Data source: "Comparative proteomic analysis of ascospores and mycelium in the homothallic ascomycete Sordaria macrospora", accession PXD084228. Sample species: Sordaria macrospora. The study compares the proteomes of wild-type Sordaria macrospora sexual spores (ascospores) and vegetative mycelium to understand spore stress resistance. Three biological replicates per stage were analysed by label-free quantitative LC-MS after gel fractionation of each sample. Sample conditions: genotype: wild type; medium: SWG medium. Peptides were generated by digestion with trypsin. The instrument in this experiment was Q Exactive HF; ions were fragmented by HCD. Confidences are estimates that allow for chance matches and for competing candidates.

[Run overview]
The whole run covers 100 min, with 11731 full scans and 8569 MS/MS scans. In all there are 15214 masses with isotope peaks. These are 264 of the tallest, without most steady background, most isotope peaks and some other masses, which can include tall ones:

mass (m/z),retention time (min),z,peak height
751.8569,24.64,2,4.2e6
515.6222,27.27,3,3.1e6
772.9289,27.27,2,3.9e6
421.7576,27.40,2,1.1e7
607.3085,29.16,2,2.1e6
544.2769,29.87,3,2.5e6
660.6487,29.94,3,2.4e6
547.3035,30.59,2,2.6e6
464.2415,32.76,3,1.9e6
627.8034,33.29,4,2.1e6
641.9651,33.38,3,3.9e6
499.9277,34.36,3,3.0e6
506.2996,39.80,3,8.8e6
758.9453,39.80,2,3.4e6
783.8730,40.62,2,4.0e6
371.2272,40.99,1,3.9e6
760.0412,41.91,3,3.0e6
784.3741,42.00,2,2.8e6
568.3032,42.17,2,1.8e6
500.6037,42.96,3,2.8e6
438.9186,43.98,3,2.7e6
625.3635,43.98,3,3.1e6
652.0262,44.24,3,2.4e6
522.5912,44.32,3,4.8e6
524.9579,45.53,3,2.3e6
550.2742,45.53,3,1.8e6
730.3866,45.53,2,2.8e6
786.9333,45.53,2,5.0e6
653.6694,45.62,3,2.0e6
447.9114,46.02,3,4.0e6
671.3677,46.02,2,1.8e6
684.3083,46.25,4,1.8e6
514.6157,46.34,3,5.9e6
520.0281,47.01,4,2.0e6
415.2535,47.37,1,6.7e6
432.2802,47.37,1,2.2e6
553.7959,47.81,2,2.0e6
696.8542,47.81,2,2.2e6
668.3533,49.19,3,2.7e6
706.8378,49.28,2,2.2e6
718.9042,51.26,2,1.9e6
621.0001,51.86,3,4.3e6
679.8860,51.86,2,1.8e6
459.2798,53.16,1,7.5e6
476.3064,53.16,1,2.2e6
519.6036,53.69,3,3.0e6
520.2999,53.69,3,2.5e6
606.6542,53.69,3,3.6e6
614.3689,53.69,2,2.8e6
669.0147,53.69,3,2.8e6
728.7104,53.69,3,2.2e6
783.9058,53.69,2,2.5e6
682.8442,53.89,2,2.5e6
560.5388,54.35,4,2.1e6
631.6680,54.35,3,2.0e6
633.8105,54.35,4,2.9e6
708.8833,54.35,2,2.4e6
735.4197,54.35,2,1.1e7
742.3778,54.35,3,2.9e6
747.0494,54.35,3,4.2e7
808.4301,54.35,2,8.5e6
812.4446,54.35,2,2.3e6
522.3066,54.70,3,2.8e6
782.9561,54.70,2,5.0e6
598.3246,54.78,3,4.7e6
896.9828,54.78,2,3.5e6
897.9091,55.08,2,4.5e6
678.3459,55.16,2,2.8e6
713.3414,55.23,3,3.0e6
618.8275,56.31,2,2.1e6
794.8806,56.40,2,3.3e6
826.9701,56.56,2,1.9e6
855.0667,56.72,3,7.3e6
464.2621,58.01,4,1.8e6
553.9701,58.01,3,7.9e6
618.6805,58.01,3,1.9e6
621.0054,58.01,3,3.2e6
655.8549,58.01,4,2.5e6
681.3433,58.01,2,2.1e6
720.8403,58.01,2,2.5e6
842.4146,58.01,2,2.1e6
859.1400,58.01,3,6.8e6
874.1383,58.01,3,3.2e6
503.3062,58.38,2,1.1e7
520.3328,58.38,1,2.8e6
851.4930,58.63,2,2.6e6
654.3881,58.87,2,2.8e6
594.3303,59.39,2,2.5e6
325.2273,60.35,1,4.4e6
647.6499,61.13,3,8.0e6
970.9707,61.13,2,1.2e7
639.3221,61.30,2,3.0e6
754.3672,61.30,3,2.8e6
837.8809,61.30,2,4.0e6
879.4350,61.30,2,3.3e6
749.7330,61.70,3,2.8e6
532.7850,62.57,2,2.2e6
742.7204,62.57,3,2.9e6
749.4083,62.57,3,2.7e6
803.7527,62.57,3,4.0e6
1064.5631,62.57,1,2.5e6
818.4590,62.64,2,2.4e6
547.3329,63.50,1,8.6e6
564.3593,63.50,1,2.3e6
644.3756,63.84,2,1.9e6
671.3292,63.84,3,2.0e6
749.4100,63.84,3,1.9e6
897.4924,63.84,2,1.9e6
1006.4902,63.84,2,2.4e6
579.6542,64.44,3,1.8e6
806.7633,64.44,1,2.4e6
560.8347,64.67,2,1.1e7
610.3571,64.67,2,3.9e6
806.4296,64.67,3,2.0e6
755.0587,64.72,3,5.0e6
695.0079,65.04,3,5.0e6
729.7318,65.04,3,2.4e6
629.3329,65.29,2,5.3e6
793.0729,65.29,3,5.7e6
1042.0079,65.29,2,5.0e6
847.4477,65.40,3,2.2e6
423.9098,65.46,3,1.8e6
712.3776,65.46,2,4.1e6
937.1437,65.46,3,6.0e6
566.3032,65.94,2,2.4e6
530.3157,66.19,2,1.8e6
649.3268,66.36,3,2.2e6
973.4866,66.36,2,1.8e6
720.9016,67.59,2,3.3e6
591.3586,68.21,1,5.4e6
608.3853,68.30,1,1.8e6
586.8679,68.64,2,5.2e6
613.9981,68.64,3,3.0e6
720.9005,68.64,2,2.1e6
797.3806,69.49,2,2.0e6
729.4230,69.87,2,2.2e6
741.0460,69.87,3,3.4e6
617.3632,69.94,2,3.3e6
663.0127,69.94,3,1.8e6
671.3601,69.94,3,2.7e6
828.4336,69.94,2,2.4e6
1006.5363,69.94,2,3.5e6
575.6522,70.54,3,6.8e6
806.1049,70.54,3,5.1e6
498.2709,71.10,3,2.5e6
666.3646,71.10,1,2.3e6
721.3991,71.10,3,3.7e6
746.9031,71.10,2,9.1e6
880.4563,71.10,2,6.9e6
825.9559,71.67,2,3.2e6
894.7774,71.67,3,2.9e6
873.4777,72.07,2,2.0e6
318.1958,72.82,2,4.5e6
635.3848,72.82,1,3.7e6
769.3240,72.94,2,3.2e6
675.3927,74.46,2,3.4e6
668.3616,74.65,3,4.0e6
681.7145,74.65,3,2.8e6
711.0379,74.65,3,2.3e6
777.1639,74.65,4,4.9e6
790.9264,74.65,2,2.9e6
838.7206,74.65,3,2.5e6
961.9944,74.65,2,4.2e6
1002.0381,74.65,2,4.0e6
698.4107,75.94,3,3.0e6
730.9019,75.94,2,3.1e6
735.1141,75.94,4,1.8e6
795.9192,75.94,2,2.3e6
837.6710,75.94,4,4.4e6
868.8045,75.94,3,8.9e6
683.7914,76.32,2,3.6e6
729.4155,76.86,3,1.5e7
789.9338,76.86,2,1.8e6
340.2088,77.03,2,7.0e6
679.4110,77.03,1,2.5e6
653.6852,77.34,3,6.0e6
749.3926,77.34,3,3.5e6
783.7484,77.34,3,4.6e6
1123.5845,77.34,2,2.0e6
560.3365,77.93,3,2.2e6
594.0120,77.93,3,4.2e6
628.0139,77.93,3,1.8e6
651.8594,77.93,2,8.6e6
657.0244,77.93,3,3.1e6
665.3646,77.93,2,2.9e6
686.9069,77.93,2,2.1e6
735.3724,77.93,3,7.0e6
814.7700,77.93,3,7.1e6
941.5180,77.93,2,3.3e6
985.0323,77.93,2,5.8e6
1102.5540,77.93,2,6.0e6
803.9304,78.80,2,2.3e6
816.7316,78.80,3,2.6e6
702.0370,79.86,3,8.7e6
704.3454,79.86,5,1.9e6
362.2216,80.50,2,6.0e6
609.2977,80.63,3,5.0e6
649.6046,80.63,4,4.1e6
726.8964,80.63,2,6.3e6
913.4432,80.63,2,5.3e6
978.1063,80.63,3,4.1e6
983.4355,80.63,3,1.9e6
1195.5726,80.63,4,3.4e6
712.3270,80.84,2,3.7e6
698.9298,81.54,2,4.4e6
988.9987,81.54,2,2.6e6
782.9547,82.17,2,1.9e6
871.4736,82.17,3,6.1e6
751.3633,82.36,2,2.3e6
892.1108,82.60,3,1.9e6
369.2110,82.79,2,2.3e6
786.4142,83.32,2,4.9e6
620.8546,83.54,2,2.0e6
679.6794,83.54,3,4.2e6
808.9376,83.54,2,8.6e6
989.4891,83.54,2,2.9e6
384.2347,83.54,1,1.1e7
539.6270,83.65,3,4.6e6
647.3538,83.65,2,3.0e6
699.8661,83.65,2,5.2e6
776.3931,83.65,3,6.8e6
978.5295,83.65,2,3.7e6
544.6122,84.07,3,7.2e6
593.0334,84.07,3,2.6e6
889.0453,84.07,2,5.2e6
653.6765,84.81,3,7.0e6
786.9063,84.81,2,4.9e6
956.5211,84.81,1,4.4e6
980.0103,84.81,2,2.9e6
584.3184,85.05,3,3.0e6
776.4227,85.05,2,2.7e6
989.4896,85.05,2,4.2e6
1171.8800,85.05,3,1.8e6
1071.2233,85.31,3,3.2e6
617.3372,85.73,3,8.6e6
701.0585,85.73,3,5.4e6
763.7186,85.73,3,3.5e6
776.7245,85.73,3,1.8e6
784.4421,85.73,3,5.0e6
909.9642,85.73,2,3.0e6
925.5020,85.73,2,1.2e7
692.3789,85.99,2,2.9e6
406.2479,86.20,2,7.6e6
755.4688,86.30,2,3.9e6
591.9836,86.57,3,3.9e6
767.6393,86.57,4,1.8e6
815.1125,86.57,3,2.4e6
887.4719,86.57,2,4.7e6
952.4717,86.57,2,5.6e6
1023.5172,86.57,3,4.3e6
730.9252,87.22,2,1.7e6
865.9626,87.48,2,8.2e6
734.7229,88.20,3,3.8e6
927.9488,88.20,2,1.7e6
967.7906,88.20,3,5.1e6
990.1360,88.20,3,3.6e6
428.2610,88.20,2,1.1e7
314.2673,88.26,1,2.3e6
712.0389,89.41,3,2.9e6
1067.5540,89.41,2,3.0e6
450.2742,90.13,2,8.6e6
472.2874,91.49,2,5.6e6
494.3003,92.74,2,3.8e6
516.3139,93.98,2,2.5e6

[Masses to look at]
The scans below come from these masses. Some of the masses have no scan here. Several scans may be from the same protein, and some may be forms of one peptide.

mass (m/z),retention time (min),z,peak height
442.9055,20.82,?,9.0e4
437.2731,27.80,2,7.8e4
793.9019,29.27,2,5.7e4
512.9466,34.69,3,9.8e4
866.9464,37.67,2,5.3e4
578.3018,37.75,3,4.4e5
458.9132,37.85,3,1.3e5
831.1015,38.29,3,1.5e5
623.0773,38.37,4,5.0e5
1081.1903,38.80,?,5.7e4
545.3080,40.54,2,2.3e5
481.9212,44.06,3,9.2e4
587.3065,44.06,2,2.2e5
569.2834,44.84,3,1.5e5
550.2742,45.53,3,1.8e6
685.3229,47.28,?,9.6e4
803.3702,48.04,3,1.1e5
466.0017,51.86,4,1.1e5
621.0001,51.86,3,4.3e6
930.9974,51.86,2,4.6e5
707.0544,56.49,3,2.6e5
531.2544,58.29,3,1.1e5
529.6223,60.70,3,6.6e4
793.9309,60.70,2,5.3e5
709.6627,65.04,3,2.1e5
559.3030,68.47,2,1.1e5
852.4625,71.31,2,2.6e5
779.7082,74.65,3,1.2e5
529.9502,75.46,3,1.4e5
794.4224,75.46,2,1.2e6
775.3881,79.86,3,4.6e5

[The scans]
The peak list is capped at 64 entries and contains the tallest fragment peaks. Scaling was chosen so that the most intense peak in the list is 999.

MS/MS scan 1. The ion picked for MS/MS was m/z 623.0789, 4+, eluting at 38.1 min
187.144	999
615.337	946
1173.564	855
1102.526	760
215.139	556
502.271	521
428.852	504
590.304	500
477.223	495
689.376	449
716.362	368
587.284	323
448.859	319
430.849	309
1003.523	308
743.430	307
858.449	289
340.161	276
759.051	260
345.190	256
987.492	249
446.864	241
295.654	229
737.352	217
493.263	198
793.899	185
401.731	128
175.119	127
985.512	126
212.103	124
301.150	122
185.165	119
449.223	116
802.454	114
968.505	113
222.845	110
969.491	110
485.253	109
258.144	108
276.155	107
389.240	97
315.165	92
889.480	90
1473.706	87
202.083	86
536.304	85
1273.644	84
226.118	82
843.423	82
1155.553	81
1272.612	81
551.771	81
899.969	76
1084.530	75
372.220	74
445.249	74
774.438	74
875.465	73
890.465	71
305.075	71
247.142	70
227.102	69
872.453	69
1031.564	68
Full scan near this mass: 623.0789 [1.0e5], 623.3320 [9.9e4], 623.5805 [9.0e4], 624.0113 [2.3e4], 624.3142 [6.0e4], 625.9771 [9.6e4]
Best hit: LTPNQHLVLSNVADEDKPELEK - 99%
Protein: Sulfite reductase [NADPH] subunit beta (SMACR_07163, A0A8S8ZTY8)
Peak assignments: y2 at 276.16; y3 at 389.24; y5 at 615.34; y6 at 743.43; y6++ at 372.22; y7 at 858.45; y8 at 987.49; y9 at 1102.53; y9++ at 551.77; y10 at 1173.56; y10++ at 587.28; y11 at 1272.61; y13 at 1473.71; y13++ at 737.35; y14++ at 793.90; y15++ at 843.42; y16++ at 899.97; y17++ at 968.51; y20+++ at 759.05; b2 at 215.14; y2-H2O at 258.14; y8-H2O at 969.49; y8-H2O++ at 485.25; y9-H2O at 1084.53; y10-H2O at 1155.55; a2 at 187.14; int. SN at 202.08; int. PN at 212.10; int. PE at 227.10; int. SNV at 301.15; int. LSN at 315.17; int. PNQ at 340.16; int. PNQH at 477.22; int. PNQHL at 590.30; int. PNQHLV at 689.38

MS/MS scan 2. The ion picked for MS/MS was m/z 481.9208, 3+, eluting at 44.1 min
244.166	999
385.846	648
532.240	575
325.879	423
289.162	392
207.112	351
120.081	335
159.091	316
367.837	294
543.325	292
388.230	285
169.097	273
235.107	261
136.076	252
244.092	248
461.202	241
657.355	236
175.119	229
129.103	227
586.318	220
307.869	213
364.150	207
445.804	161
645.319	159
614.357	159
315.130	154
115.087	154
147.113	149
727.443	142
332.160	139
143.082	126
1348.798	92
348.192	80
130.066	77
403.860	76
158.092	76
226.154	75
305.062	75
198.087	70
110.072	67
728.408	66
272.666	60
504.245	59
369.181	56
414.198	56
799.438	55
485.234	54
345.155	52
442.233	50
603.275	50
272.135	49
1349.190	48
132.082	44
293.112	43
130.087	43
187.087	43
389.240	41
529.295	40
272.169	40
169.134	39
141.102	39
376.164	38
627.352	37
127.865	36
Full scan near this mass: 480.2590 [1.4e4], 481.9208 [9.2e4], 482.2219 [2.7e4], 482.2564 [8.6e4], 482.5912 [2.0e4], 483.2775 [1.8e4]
Best hit: PAYEAIAAAGDAVPK - 99%
Protein: 5-methyltetrahydropteroyltriglutamate--homocysteine S-methyltransferase (SMACR_05345, A0A8S8ZWH3)
Peak assignments: y1 at 147.11; y2 at 244.17; y5 at 529.30; y6 at 586.32; y7 at 657.36; b2 at 169.10; b3 at 332.16; b4 at 461.20; b5 at 532.24; b6 at 645.32; y1-H2O at 129.10; y1-NH3 at 130.09; y2-H2O at 226.15; a2 at 141.10; a5 at 504.25; int. AGD at 244.09; int. AAGD at 315.13; int. AYE at 364.15; Y immonium at 136.08

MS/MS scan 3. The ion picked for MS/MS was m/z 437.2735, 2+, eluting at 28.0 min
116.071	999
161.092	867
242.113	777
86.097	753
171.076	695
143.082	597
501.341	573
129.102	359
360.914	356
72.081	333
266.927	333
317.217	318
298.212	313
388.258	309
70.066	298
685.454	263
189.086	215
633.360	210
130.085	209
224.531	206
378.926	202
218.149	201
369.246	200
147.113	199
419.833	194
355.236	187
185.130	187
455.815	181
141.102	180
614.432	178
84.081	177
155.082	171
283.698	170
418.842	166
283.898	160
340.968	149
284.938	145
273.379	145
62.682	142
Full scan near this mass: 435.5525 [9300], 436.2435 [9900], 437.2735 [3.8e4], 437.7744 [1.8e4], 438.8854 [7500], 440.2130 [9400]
Best hit: STAILAVAK - 99%
Protein: Uncharacterized protein (SMACR_02671, A0A8S9A356)
Peak assignments: y1 at 147.11; y2 at 218.15; y3 at 317.22; y4 at 388.26; y5 at 501.34; y6 at 614.43; y7 at 685.45; b2 at 189.09; y1-H2O at 129.10; y1-NH3 at 130.09; b2-H2O at 171.08; b3-H2O at 242.11; a2 at 161.09; int. AI at 185.13; int. AIL at 298.21; int. LAVA at 355.24; int. AILA at 369.25; V immonium at 72.08; K-NH3 immonium at 84.08; L/I immonium at 86.10

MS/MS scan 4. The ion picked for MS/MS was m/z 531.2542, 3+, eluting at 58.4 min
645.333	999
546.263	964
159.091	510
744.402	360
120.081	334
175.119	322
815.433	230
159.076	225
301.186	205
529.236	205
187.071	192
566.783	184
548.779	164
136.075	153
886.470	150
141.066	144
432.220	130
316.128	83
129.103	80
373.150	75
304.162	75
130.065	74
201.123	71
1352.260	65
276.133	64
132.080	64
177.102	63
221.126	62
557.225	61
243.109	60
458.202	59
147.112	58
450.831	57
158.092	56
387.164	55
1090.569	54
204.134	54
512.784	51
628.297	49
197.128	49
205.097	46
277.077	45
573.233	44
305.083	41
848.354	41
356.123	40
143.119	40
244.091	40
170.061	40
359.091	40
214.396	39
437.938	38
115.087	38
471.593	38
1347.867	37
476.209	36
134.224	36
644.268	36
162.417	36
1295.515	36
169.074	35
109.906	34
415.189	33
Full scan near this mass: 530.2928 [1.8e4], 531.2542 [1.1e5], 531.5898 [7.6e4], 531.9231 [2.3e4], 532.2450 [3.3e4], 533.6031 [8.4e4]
Best hit: GEWEGFAAVVNQER - 99%
Protein: Dipeptidyl peptidase 3 (SMACR_04358, A0A8S9A2N1)
Peak assignments: y1 at 175.12; y2 at 304.16; y3 at 432.22; y4 at 546.26; y5 at 645.33; y6 at 744.40; y7 at 815.43; y8 at 886.47; y10 at 1090.57; b2 at 187.07; b3 at 373.15; b8 at 848.35; y1-NH3 at 158.09; y3-NH3 at 415.19; y4-NH3 at 529.24; y5-NH3 at 628.30; a2 at 159.08; int. GF-CO at 177.10; int. GF at 205.10; int. NQ at 243.11; int. GFA at 276.13; int. EW at 316.13; F immonium at 120.08; W immonium at 159.09

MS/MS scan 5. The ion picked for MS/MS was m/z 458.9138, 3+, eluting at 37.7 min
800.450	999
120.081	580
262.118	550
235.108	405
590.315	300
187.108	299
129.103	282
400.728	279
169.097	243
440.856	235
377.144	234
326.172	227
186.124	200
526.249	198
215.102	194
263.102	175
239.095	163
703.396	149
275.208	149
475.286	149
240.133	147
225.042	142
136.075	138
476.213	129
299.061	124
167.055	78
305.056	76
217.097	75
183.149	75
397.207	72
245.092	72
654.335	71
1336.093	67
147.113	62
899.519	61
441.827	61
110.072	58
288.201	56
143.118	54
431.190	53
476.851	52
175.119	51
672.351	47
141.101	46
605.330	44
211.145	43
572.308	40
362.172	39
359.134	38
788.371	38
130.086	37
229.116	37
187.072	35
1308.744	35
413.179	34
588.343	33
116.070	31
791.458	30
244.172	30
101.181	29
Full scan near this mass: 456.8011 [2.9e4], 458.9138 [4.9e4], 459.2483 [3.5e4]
Best hit: VDFNVPLDAEKK - 99%
Protein: Phosphoglycerate kinase (SMACR_03048, A0A8S8ZW14)
Peak assignments: y1 at 147.11; y2 at 275.21; y4 at 475.29; y5 at 590.32; y6 at 703.40; y7 at 800.45; y7++ at 400.73; y8 at 899.52; b2 at 215.10; b3 at 362.17; b4 at 476.21; y1-H2O at 129.10; y1-NH3 at 130.09; y5-H2O at 572.31; a2 at 187.11; int. PL-CO at 183.15; int. DA at 187.07; int. PL at 211.15; int. LD at 229.12; int. DF-CO at 235.11; int. FN at 262.12; int. DF at 263.10; int. PLD at 326.17; int. DFN at 377.14; int. PLDA at 397.21; int. PLDAE at 526.25; F immonium at 120.08

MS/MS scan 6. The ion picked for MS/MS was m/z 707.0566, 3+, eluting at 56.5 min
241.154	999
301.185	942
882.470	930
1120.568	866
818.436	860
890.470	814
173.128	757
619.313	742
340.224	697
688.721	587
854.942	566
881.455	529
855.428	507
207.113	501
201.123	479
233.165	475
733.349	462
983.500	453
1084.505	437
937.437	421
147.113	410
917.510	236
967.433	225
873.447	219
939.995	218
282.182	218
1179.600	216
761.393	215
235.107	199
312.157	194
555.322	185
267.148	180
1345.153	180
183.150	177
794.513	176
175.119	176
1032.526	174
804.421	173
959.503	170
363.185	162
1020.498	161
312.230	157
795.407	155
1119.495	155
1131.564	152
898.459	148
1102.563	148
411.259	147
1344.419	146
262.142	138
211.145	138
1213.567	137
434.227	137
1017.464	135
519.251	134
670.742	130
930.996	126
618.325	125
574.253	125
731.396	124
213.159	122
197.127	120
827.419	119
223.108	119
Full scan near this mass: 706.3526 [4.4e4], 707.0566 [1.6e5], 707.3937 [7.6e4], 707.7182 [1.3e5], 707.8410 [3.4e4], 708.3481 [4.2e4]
Best hit: (fo)-VIVATSSSLLHTPHTLASEK - 85%; alternatively none of these - 15%
Protein: 5-methyltetrahydropteroyltriglutamate--homocysteine S-methyltransferase (SMACR_05345, A0A8S8ZWH3)
Peak assignments: y1 at 147.11; y3 at 363.19; y4 at 434.23; y8 at 882.47; y9 at 983.50; y10 at 1120.57; y15++ at 804.42; y16++ at 854.94; y17++ at 890.47; y18++ at 940.00; b2 at 241.15; b3 at 340.22; b4 at 411.26; y10-H2O at 1102.56; y15-H2O++ at 795.41; y17-H2O++ at 881.46; y18-H2O++ at 931.00; a2 at 213.16; a3 at 312.23

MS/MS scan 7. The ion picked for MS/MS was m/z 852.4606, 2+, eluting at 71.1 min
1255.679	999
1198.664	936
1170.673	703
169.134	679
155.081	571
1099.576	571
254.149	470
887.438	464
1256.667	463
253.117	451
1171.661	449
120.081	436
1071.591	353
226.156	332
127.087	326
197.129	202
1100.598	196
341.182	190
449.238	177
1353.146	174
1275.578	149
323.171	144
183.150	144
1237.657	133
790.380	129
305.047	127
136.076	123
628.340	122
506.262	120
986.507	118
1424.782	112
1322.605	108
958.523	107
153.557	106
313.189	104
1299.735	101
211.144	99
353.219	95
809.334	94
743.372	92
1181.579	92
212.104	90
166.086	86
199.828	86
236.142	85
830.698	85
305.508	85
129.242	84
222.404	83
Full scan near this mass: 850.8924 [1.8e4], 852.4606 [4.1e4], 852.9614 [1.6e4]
Best hit: EAGFQTRPVLVGPVSF - 99%
Protein: 5-methyltetrahydropteroyltriglutamate--homocysteine S-methyltransferase (SMACR_05345, A0A8S8ZWH3)
Peak assignments: y1 at 166.09; y2 at 253.12; y4 at 449.24; y5 at 506.26; y11 at 1171.66; y12 at 1299.74; b7 at 790.38; b8 at 887.44; b9 at 986.51; b10 at 1099.58; b11 at 1198.66; b12 at 1255.68; b12++ at 628.34; b12-H2O at 1237.66; a10 at 1071.59; int. GP-CO at 127.09; int. GP at 155.08; int. PV-CO at 169.13; int. PV at 197.13; int. VGP at 254.15; int. GPVS at 341.18; int. VGPV at 353.22; F immonium at 120.08

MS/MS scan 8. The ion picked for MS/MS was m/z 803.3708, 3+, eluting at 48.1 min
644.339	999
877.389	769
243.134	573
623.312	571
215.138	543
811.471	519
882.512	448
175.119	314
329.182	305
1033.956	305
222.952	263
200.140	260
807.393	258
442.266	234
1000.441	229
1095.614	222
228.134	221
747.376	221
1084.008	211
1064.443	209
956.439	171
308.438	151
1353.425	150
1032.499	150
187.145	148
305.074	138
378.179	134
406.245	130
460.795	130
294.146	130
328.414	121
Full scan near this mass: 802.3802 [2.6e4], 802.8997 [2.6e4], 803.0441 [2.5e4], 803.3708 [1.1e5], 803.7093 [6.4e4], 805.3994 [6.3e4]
Best hit: LEVANQPGREDQDAFDGYLDR - 90%
Protein: Uncharacterized protein (SMACR_00499, A0A8S9A5G4)
Peak assignments: y1 at 175.12; y5 at 623.31; y8 at 956.44; y15++ at 877.39; y18++ at 1033.96; b2 at 243.13; a2 at 215.14

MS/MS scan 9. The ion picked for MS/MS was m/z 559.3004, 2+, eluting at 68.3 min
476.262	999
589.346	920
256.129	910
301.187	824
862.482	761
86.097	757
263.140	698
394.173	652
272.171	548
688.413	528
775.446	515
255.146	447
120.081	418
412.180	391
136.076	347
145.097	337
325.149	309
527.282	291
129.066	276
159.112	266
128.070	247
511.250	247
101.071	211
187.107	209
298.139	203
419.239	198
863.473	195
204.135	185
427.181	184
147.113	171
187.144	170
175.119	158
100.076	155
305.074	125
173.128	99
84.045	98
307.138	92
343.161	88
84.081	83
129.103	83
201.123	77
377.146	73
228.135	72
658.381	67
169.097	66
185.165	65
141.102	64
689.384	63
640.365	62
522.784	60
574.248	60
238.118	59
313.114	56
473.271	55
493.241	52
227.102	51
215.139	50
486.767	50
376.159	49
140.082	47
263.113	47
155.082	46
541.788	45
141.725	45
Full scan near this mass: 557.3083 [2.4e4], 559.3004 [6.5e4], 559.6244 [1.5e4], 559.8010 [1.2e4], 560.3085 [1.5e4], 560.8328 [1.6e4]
Best hit: (fo)-VQSSVLGFPR - 90%
Protein: 5-methyltetrahydropteroyltriglutamate--homocysteine S-methyltransferase (SMACR_05345, A0A8S8ZWH3)
Peak assignments: y1 at 175.12; y2 at 272.17; y3 at 419.24; y4 at 476.26; y5 at 589.35; y6 at 688.41; y7 at 775.45; y8 at 862.48; b1 at 128.07; b2 at 256.13; b3 at 343.16; y2-NH3 at 255.15; y9-H2O++ at 486.77; b2-H2O at 238.12; b3-H2O at 325.15; b4-H2O at 412.18; b5-H2O at 511.25; a1 at 100.08; a2 at 228.14; int. SV-CO at 159.11; int. SV-H2O at 169.10; int. SV at 187.11; Q-NH3 immonium at 84.05; L/I immonium at 86.10; Q immonium at 101.07; F immonium at 120.08

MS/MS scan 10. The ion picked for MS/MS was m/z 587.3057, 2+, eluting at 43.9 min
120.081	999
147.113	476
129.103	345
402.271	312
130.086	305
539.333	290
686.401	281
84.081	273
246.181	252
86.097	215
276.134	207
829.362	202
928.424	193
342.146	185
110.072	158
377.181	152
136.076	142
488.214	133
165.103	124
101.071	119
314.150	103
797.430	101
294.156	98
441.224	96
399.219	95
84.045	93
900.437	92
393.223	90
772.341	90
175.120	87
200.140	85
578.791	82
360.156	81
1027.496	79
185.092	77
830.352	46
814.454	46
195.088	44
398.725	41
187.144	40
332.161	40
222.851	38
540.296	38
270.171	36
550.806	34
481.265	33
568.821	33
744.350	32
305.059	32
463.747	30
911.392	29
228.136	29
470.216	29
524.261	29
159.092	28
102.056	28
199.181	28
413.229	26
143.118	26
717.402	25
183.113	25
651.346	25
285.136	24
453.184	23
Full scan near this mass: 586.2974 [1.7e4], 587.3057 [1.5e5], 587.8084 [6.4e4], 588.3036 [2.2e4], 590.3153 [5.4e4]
Best hit: (pyro)-QTFQFHGVVK - 99%
Protein: Sulfite reductase [NADPH] subunit beta (SMACR_07163, A0A8S8ZTY8)
Peak assignments: y1 at 147.11; y2 at 246.18; y4 at 402.27; y5 at 539.33; y5++ at 270.17; y6 at 686.40; y7 at 814.45; y8++ at 481.27; b3 at 360.16; b4 at 488.21; b6 at 772.34; b7 at 829.36; b8 at 928.42; b9 at 1027.50; y1-H2O at 129.10; y1-NH3 at 130.09; y7-NH3 at 797.43; y7-NH3++ at 399.22; b3-H2O at 342.15; a1 at 84.05; a2 at 185.09; a3 at 332.16; a6 at 744.35; a8 at 900.44; p-NH3++ at 578.79; int. HG at 195.09; int. FQ at 276.13; int. FH at 285.14; int. HGV at 294.16; int. TFQ at 377.18; int. HGVV at 393.22; int. FHGV at 441.22; int. QFHG at 470.22; K-NH3 immonium at 84.08; Q immonium at 101.07; H immonium at 110.07; F immonium at 120.08

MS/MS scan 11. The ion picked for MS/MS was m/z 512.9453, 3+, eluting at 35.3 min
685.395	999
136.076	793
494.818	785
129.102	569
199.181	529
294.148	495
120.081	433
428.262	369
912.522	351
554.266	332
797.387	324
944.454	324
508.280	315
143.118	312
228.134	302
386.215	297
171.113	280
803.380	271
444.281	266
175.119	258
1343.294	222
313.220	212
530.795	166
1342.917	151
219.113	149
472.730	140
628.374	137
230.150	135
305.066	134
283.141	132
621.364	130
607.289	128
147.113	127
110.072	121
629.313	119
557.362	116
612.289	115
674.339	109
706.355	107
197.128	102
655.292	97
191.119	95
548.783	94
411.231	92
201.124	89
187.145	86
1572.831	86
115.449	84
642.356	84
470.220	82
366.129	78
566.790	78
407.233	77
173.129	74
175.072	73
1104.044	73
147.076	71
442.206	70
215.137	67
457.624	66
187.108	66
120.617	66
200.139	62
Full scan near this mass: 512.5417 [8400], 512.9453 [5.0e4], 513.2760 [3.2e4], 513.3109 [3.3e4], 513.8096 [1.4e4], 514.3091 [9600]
Best hit: SSIKEEEILTIM(ox)K - 90%
Protein: Sulfite reductase [NADPH] subunit beta (SMACR_07163, A0A8S8ZTY8)
Peak assignments: y1 at 147.11; y2 at 294.15; y3 at 407.23; y4 at 508.28; y5 at 621.36; b2 at 175.07; b6 at 674.34; b7 at 803.38; y1-H2O at 129.10; y2-CH4SO at 230.15; y4-CH4SO at 444.28; a2 at 147.08

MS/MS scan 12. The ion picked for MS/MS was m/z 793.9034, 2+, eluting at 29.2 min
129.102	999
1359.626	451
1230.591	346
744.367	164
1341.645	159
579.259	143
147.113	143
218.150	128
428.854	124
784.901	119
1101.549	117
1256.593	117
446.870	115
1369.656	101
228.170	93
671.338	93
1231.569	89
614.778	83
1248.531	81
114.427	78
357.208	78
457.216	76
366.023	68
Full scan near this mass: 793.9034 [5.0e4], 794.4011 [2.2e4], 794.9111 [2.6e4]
Best hit: VKEEASEYAQVLAK with a sodium ion in place of a proton (+21.982 Da) (unlocalised) - 90%
Protein: 40S ribosomal protein S6 (SMACR_06262, A0A8S8ZJN1)
Peak assignments: y1 at 147.11; y2 at 218.15; y10 at 1101.55; y11 at 1230.59; y12 at 1359.63; y13++ at 744.37; b2 at 228.17; b3 at 357.21; b10++ at 579.26; b11 at 1256.59; b12 at 1369.66; y1-H2O at 129.10; y12-H2O at 1341.65; p-H2O++ at 784.90

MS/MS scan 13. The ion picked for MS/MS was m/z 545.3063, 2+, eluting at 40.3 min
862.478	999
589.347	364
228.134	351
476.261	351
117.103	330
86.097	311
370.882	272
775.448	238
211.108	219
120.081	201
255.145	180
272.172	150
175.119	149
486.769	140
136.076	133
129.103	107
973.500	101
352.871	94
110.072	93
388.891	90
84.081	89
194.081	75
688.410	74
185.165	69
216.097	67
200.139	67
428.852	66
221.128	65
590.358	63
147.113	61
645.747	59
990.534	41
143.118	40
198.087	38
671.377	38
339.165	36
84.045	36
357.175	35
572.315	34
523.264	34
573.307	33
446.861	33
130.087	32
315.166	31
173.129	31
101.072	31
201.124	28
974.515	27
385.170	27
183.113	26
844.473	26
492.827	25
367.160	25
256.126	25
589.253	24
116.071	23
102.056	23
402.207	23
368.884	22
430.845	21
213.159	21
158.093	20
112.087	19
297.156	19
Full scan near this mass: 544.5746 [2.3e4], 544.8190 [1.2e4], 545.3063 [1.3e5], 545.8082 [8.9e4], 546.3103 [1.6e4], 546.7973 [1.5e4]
Against scan 9, this peptide measures about 27.99 Da lighter. The peaks in common include scan 9's y1, y2, y4, y5, y6, y7 and y8. Shifted by that mass: scan 9's b2 to 228.13, b3 to 315.17.
Best hit: VQSSVLGFPR - 99%
Protein: 5-methyltetrahydropteroyltriglutamate--homocysteine S-methyltransferase (SMACR_05345, A0A8S8ZWH3)
Peak assignments: y1 at 175.12; y2 at 272.17; y4 at 476.26; y5 at 589.35; y6 at 688.41; y7 at 775.45; y8 at 862.48; y9 at 990.53; b2 at 228.13; b3 at 315.17; b7 at 671.38; y1-NH3 at 158.09; y2-NH3 at 255.15; y5-NH3 at 572.32; y8-H2O at 844.47; y9-H2O++ at 486.77; b2-NH3 at 211.11; b3-H2O at 297.16; b4-NH3 at 385.17; a2 at 200.14; int. VL-CO at 185.17; int. QS-H2O at 198.09; int. VL at 213.16; int. QS at 216.10; Q-NH3 immonium at 84.05; L/I immonium at 86.10; Q immonium at 101.07; R-NH3 immonium at 112.09; F immonium at 120.08

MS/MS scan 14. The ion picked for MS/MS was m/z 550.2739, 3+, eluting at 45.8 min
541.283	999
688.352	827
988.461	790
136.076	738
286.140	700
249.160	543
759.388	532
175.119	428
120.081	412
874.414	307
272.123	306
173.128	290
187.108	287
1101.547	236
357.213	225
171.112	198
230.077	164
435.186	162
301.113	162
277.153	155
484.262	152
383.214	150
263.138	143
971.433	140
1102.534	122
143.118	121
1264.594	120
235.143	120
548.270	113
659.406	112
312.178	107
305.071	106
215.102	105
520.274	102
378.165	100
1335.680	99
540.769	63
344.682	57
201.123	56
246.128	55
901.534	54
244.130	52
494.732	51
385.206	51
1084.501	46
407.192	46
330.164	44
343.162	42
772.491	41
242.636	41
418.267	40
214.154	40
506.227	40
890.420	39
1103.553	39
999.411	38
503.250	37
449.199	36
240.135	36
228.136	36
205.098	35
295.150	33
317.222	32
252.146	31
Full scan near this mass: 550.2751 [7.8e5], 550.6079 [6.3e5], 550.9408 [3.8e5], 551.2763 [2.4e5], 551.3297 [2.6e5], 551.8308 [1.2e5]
Best hit: LGDVYINDAFGTAHR - 99%
Protein: Phosphoglycerate kinase (SMACR_03048, A0A8S8ZW14)
Peak assignments: y1 at 175.12; y2 at 312.18; y3 at 383.21; y4 at 484.26; y4++ at 242.64; y5 at 541.28; y6 at 688.35; y6++ at 344.68; y7 at 759.39; y8 at 874.41; y9 at 988.46; y9++ at 494.73; y10 at 1101.55; y11 at 1264.59; b2 at 171.11; b3 at 286.14; b4 at 385.21; b5 at 548.27; b8 at 890.42; y2-NH3 at 295.15; y9-NH3 at 971.43; a2 at 143.12; a4 at 357.21; a5 at 520.27; int. DV-CO at 187.11; int. FG at 205.10; int. DV at 215.10; int. IN at 228.14; int. ND at 230.08; int. VY-CO at 235.14; int. YI-CO at 249.16; int. VY at 263.14; int. GDV at 272.12; int. YI at 277.15; int. NDA at 301.11; int. IND at 343.16; int. DVY at 378.17; int. GDVY at 435.19; int. YIND at 506.23; F immonium at 120.08; Y immonium at 136.08

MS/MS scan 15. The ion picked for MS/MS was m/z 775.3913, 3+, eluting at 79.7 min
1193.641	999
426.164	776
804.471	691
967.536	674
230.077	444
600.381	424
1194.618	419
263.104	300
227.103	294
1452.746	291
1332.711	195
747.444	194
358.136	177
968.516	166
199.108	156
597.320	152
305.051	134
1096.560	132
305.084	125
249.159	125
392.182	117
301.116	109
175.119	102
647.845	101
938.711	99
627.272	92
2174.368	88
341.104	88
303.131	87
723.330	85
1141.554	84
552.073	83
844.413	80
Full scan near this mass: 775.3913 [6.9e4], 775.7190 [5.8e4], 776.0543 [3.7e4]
Best hit: DNAGVSNTISATPEYGFGALLAR - 99%
Protein: Sulfite reductase [NADPH] subunit beta (SMACR_07163, A0A8S8ZTY8)
Peak assignments: y1 at 175.12; y6 at 600.38; y7 at 747.44; y8 at 804.47; y9 at 967.54; y10 at 1096.56; y11 at 1193.64; y11++ at 597.32; y12++ at 647.85; y14 at 1452.75; b2 at 230.08; b3 at 301.12; b4 at 358.14; b4-NH3 at 341.10; int. TP at 199.11; int. PE at 227.10; int. SNT at 303.13

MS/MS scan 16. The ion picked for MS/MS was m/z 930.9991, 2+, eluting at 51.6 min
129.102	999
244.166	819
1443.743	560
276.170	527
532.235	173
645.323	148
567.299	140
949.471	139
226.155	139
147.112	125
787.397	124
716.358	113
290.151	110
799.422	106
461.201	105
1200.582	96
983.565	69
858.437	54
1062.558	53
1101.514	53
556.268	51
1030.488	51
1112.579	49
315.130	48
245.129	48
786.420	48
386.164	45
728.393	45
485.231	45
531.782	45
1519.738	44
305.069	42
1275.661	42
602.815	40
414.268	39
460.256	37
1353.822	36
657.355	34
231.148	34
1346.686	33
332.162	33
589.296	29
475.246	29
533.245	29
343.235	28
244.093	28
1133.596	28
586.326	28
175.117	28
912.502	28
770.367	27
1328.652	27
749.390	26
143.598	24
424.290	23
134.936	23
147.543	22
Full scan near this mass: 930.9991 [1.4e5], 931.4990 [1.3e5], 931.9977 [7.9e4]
Against scan 2, this peptide measures about 417.24 Da heavier. The peaks in common include that scan's y1, y2 and y7. Moved by the same mass: that scan's b2 to 586.33 (b6 here), b3 to 749.39 (b7 here), b5 to 949.47 (b9 here), b6 to 1062.56 (b10 here).
Best hit: AAFKPAYEAIAAAGDAVPK - 99%
Protein: 5-methyltetrahydropteroyltriglutamate--homocysteine S-methyltransferase (SMACR_05345, A0A8S8ZWH3)
Peak assignments: y1 at 147.11; y2 at 244.17; y3 at 343.24; y4 at 414.27; y7 at 657.36; y8 at 728.39; y9 at 799.42; y10 at 912.50; y11 at 983.57; y12 at 1112.58; y14 at 1346.69; y15 at 1443.74; y16++ at 786.42; b3 at 290.15; b6 at 586.33; b7 at 749.39; b9 at 949.47; b9++ at 475.25; b10 at 1062.56; b10++ at 531.78; b11 at 1133.60; b11++ at 567.30; b12++ at 602.82; b13 at 1275.66; y1-H2O at 129.10; y2-H2O at 226.16; y14-H2O at 1328.65; int. AGD at 244.09; int. FK at 276.17; int. AAGD at 315.13; int. KPAY at 460.26; int. PAYE at 461.20; int. PAYEA at 532.24; int. PAYEAI at 645.32

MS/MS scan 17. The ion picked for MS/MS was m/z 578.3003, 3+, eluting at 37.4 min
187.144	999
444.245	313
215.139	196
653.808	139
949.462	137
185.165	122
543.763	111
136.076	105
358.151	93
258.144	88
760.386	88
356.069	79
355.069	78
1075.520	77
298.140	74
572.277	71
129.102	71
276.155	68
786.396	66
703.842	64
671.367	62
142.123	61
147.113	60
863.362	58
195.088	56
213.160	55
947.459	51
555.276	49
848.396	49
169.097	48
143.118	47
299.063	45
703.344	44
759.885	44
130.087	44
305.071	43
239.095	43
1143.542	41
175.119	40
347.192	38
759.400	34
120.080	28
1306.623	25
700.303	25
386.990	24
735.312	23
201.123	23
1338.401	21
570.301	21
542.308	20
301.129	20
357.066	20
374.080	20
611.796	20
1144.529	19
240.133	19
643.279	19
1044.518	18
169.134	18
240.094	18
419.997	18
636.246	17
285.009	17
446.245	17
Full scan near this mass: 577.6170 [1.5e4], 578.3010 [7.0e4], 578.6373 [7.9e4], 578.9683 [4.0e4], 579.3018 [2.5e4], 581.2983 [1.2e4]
Best hit: TILVYGHYDVQPAEK - 99%
Protein: Peptidase M20 dimerisation domain-containing protein (SMACR_06937, A0A8S8ZS56)
Peak assignments: y1 at 147.11; y2 at 276.16; y3 at 347.19; y4 at 444.25; y6 at 671.37; y7 at 786.40; y8 at 949.46; y9++ at 543.76; y10 at 1143.54; y10++ at 572.28; y11++ at 653.81; y12++ at 703.34; y13++ at 759.89; b2 at 215.14; y1-H2O at 129.10; y1-NH3 at 130.09; y2-H2O at 258.14; y5-NH3 at 555.28; b9-H2O at 1044.52; a2 at 187.14; int. PA at 169.10; int. LV-CO at 185.17; int. GH at 195.09; int. LV at 213.16; int. PAE at 298.14; int. HY at 301.13; int. YGH at 358.15; Y immonium at 136.08; y12++ iso1 at 703.84

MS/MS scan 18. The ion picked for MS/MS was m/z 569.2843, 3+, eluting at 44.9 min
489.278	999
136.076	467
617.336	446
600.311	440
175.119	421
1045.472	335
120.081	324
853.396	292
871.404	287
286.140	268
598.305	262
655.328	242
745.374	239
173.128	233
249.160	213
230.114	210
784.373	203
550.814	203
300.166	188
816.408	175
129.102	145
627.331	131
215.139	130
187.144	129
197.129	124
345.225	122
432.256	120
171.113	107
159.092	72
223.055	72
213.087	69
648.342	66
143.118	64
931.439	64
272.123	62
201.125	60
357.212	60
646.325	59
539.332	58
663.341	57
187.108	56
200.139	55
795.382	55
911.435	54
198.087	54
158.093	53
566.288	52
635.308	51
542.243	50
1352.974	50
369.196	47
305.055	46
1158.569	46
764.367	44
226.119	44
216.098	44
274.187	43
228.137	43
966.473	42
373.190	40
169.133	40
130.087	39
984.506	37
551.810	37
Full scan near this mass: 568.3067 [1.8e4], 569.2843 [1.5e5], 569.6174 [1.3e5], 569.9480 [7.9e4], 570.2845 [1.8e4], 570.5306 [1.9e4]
Compared with scan 14, the neutral mass is about 57.03 Da heavier. Shared peaks include scan 14's b2, b3 and y1. Shifted by that mass, divided by the ion's charge: scan 14's y5 to 598.31, y6 to 745.37, y6++ to 373.19, y7 to 816.41, y8 to 931.44.
Best hit: LGDVYINDAFGTAH(cam)R - 90%
Protein: Phosphoglycerate kinase (SMACR_03048, A0A8S8ZW14)
Peak assignments: y1 at 175.12; y2 at 369.20; y5 at 598.31; y6 at 745.37; y6++ at 373.19; y7 at 816.41; y8 at 931.44; y9 at 1045.47; y10 at 1158.57; b2 at 171.11; b3 at 286.14; y1-NH3 at 158.09; a2 at 143.12; int. GTA at 230.11; int. GDV at 272.12; F immonium at 120.08; Y immonium at 136.08

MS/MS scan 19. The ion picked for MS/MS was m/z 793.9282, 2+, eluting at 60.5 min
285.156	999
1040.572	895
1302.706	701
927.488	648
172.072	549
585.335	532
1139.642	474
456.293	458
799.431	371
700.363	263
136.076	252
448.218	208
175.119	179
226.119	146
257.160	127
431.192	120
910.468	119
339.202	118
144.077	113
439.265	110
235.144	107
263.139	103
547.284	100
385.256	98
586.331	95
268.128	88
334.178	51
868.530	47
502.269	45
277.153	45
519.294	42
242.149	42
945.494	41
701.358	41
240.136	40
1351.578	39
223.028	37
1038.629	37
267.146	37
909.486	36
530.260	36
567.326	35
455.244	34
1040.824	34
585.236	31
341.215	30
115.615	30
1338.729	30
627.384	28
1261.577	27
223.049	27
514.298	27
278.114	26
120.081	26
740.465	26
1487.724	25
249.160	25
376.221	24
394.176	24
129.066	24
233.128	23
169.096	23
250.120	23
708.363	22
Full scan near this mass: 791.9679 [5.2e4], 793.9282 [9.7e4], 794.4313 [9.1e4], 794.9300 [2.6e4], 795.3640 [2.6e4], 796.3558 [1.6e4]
Best hit: NGIYVIQVDEPALR - 99%
Protein: 5-methyltetrahydropteroyltriglutamate--homocysteine S-methyltransferase (SMACR_05345, A0A8S8ZWH3)
Peak assignments: y1 at 175.12; y4 at 456.29; y5 at 585.34; y6 at 700.36; y7 at 799.43; y8 at 927.49; y9 at 1040.57; y10 at 1139.64; y11 at 1302.71; b2 at 172.07; b3 at 285.16; b4 at 448.22; b5 at 547.28; y4-NH3 at 439.27; y5-H2O at 567.33; y8-H2O at 909.49; y8-NH3 at 910.47; y8-H2O++ at 455.24; b3-H2O at 267.15; b3-NH3 at 268.13; b4-NH3 at 431.19; b5-NH3 at 530.26; a2 at 144.08; a3 at 257.16; a5 at 519.29; int. PA at 169.10; int. YV-CO at 235.14; int. IQ at 242.15; int. IY-CO at 249.16; int. YV at 263.14; int. IY at 277.15; int. GIY at 334.18; int. IYV at 376.22; Y immonium at 136.08

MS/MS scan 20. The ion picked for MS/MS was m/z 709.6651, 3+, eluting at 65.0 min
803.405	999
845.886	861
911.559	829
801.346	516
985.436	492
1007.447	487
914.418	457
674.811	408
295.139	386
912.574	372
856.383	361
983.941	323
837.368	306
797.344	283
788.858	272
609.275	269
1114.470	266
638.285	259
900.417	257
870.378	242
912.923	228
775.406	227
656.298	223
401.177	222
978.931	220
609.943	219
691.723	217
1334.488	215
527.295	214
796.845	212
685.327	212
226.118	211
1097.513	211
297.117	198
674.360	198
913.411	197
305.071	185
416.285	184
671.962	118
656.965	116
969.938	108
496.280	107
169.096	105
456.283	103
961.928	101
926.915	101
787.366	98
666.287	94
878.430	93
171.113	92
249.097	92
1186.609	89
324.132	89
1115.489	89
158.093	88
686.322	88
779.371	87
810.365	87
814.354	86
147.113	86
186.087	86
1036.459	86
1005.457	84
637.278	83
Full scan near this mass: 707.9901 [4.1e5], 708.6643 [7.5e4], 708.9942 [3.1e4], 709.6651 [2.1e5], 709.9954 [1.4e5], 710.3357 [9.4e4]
Best hit: unidentified

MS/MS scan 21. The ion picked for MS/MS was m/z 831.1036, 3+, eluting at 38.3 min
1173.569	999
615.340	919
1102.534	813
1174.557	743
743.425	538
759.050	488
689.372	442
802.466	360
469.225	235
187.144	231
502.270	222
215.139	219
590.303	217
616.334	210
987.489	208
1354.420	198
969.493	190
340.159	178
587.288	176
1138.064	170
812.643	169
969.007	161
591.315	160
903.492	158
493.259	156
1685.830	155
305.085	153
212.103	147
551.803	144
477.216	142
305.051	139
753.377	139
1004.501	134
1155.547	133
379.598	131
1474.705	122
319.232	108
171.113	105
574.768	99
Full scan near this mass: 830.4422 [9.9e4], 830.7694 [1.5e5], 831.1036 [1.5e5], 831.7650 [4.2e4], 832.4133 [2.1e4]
Best hit: LTPNQHLVLSNVADEDKPELEK via the M+2 peak - 80%; alternatively LTPNQHLVLSN(deam)VADEDKPELEK via the M+1 peak - 5%
Protein: Sulfite reductase [NADPH] subunit beta (SMACR_07163, A0A8S8ZTY8)
Peak assignments for the first candidate: y5 at 615.34; y6 at 743.43; y8 at 987.49; y9 at 1102.53; y10 at 1173.57; y10++ at 587.29; y15 at 1685.83; y20++ at 1138.06; y20+++ at 759.05; b2 at 215.14; b8 at 903.49; y8-H2O at 969.49; y10-H2O at 1155.55; a2 at 187.14; int. VA at 171.11; int. PN at 212.10; int. PNQ at 340.16; int. PELE at 469.23; int. PNQH at 477.22; int. PNQHL at 590.30; int. PNQHLV at 689.37

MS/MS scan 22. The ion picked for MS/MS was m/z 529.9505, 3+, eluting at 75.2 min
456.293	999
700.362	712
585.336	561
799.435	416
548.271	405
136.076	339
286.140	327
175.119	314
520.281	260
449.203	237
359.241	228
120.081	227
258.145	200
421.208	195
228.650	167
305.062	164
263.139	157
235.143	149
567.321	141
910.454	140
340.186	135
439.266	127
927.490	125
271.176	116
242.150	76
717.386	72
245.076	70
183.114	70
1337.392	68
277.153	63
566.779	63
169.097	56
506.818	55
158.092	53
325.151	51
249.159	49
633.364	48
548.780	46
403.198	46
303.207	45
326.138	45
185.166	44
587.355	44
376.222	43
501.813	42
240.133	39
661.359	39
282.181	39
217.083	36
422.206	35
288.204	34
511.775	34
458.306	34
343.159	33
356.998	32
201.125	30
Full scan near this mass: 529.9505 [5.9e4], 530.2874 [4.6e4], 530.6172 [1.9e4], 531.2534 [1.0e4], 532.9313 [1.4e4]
Compared with scan 19, this peptide measures about 0.99 Da heavier. The peaks in common include that scan's y1, y4, y5, y6, y7 and y8. Moved by the same mass: scan 19's b3 to 286.14, b4 to 449.20, b5 to 548.27.
Best hit: N(deam)GIYVIQVDEPALR - 98%
Protein: 5-methyltetrahydropteroyltriglutamate--homocysteine S-methyltransferase (SMACR_05345, A0A8S8ZWH3)
Peak assignments: y1 at 175.12; y2 at 288.20; y3 at 359.24; y4 at 456.29; y4++ at 228.65; y5 at 585.34; y6 at 700.36; y7 at 799.44; y8 at 927.49; b3 at 286.14; b4 at 449.20; b5 at 548.27; b6 at 661.36; y1-NH3 at 158.09; y2-NH3 at 271.18; y4-NH3 at 439.27; y5-H2O at 567.32; y8-NH3 at 910.45; a3 at 258.15; a4 at 421.21; a5 at 520.28; a6 at 633.36; int. PA at 169.10; int. DE-CO at 217.08; int. YV-CO at 235.14; int. IQ at 242.15; int. DE at 245.08; int. IY-CO at 249.16; int. YV at 263.14; int. IY at 277.15; int. PAL at 282.18; int. QVD at 343.16; int. IYV at 376.22; Y immonium at 136.08

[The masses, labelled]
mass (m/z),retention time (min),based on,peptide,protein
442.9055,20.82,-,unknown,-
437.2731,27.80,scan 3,STAILAVAK,Uncharacterized protein (A0A8S9A356)
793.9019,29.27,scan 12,VKEEASEYAQVLAK + a sodium ion in place of a proton (+21.982 Da) (site open),40S ribosomal protein S6 (A0A8S8ZJN1)
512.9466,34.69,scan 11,SSIKEEEILTIM(ox)K,Sulfite reductase [NADPH] subunit beta (A0A8S8ZTY8)
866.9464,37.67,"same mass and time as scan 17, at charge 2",TILVYGHYDVQPAEK,Peptidase M20 dimerisation domain-containing protein (A0A8S8ZS56)
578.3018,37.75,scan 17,TILVYGHYDVQPAEK,Peptidase M20 dimerisation domain-containing protein (A0A8S8ZS56)
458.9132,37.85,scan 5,VDFNVPLDAEKK,Phosphoglycerate kinase (A0A8S8ZW14)
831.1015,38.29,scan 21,LTPNQHLVLSNVADEDKPELEK via the M+2 peak (uncertain),Sulfite reductase [NADPH] subunit beta (A0A8S8ZTY8)
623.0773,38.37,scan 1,LTPNQHLVLSNVADEDKPELEK,Sulfite reductase [NADPH] subunit beta (A0A8S8ZTY8)
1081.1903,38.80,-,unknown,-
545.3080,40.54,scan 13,VQSSVLGFPR,5-methyltetrahydropteroyltriglutamate--homocysteine S-methyltransferase (A0A8S8ZWH3)
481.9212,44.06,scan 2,PAYEAIAAAGDAVPK,5-methyltetrahydropteroyltriglutamate--homocysteine S-methyltransferase (A0A8S8ZWH3)
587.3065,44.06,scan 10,(pyro)-QTFQFHGVVK,Sulfite reductase [NADPH] subunit beta (A0A8S8ZTY8)
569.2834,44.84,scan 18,LGDVYINDAFGTAH(cam)R,Phosphoglycerate kinase (A0A8S8ZW14)
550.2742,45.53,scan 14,LGDVYINDAFGTAHR,Phosphoglycerate kinase (A0A8S8ZW14)
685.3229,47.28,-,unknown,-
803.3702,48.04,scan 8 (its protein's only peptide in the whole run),LEVANQPGREDQDAFDGYLDR,Uncharacterized protein (A0A8S9A5G4) (rests on one peptide)
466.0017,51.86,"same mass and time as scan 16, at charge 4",AAFKPAYEAIAAAGDAVPK,5-methyltetrahydropteroyltriglutamate--homocysteine S-methyltransferase (A0A8S8ZWH3)
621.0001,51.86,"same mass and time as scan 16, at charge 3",AAFKPAYEAIAAAGDAVPK,5-methyltetrahydropteroyltriglutamate--homocysteine S-methyltransferase (A0A8S8ZWH3)
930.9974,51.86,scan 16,AAFKPAYEAIAAAGDAVPK,5-methyltetrahydropteroyltriglutamate--homocysteine S-methyltransferase (A0A8S8ZWH3)
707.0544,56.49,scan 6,(fo)-VIVATSSSLLHTPHTLASEK,5-methyltetrahydropteroyltriglutamate--homocysteine S-methyltransferase (A0A8S8ZWH3)
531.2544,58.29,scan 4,GEWEGFAAVVNQER,Dipeptidyl peptidase 3 (A0A8S9A2N1)
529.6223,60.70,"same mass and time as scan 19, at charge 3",NGIYVIQVDEPALR,5-methyltetrahydropteroyltriglutamate--homocysteine S-methyltransferase (A0A8S8ZWH3)
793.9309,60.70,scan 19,NGIYVIQVDEPALR,5-methyltetrahydropteroyltriglutamate--homocysteine S-methyltransferase (A0A8S8ZWH3)
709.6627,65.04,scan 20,unknown,-
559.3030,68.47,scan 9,(fo)-VQSSVLGFPR,5-methyltetrahydropteroyltriglutamate--homocysteine S-methyltransferase (A0A8S8ZWH3)
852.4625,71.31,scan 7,EAGFQTRPVLVGPVSF,5-methyltetrahydropteroyltriglutamate--homocysteine S-methyltransferase (A0A8S8ZWH3)
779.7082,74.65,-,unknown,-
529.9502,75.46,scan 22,N(deam)GIYVIQVDEPALR,5-methyltetrahydropteroyltriglutamate--homocysteine S-methyltransferase (A0A8S8ZWH3)
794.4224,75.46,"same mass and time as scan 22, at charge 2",N(deam)GIYVIQVDEPALR,5-methyltetrahydropteroyltriglutamate--homocysteine S-methyltransferase (A0A8S8ZWH3)
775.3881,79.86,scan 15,DNAGVSNTISATPEYGFGALLAR,Sulfite reductase [NADPH] subunit beta (A0A8S8ZTY8)

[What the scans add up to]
- Scans 1, 10, 11, 15 and 21: 4 peptides of Sulfite reductase [NADPH] subunit beta (SMACR_07163, A0A8S8ZTY8). These scans cover residues 497-519, 1068-1077, 1351-1372 and 1480-1492 of its 1539 residues.
- Scans 2, 6, 7, 9, 13, 16, 19 and 22: 6 peptides of 5-methyltetrahydropteroyltriglutamate--homocysteine S-methyltransferase (SMACR_05345, A0A8S8ZWH3). These scans cover residues 2-11, 151-166, 223-241, 325-344 and 601-614 of its 769 residues.
- Scans 5, 14 and 18: 2 peptides of Phosphoglycerate kinase (SMACR_03048, A0A8S8ZW14). These scans cover residues 23-34 and 157-171 of its 418 residues.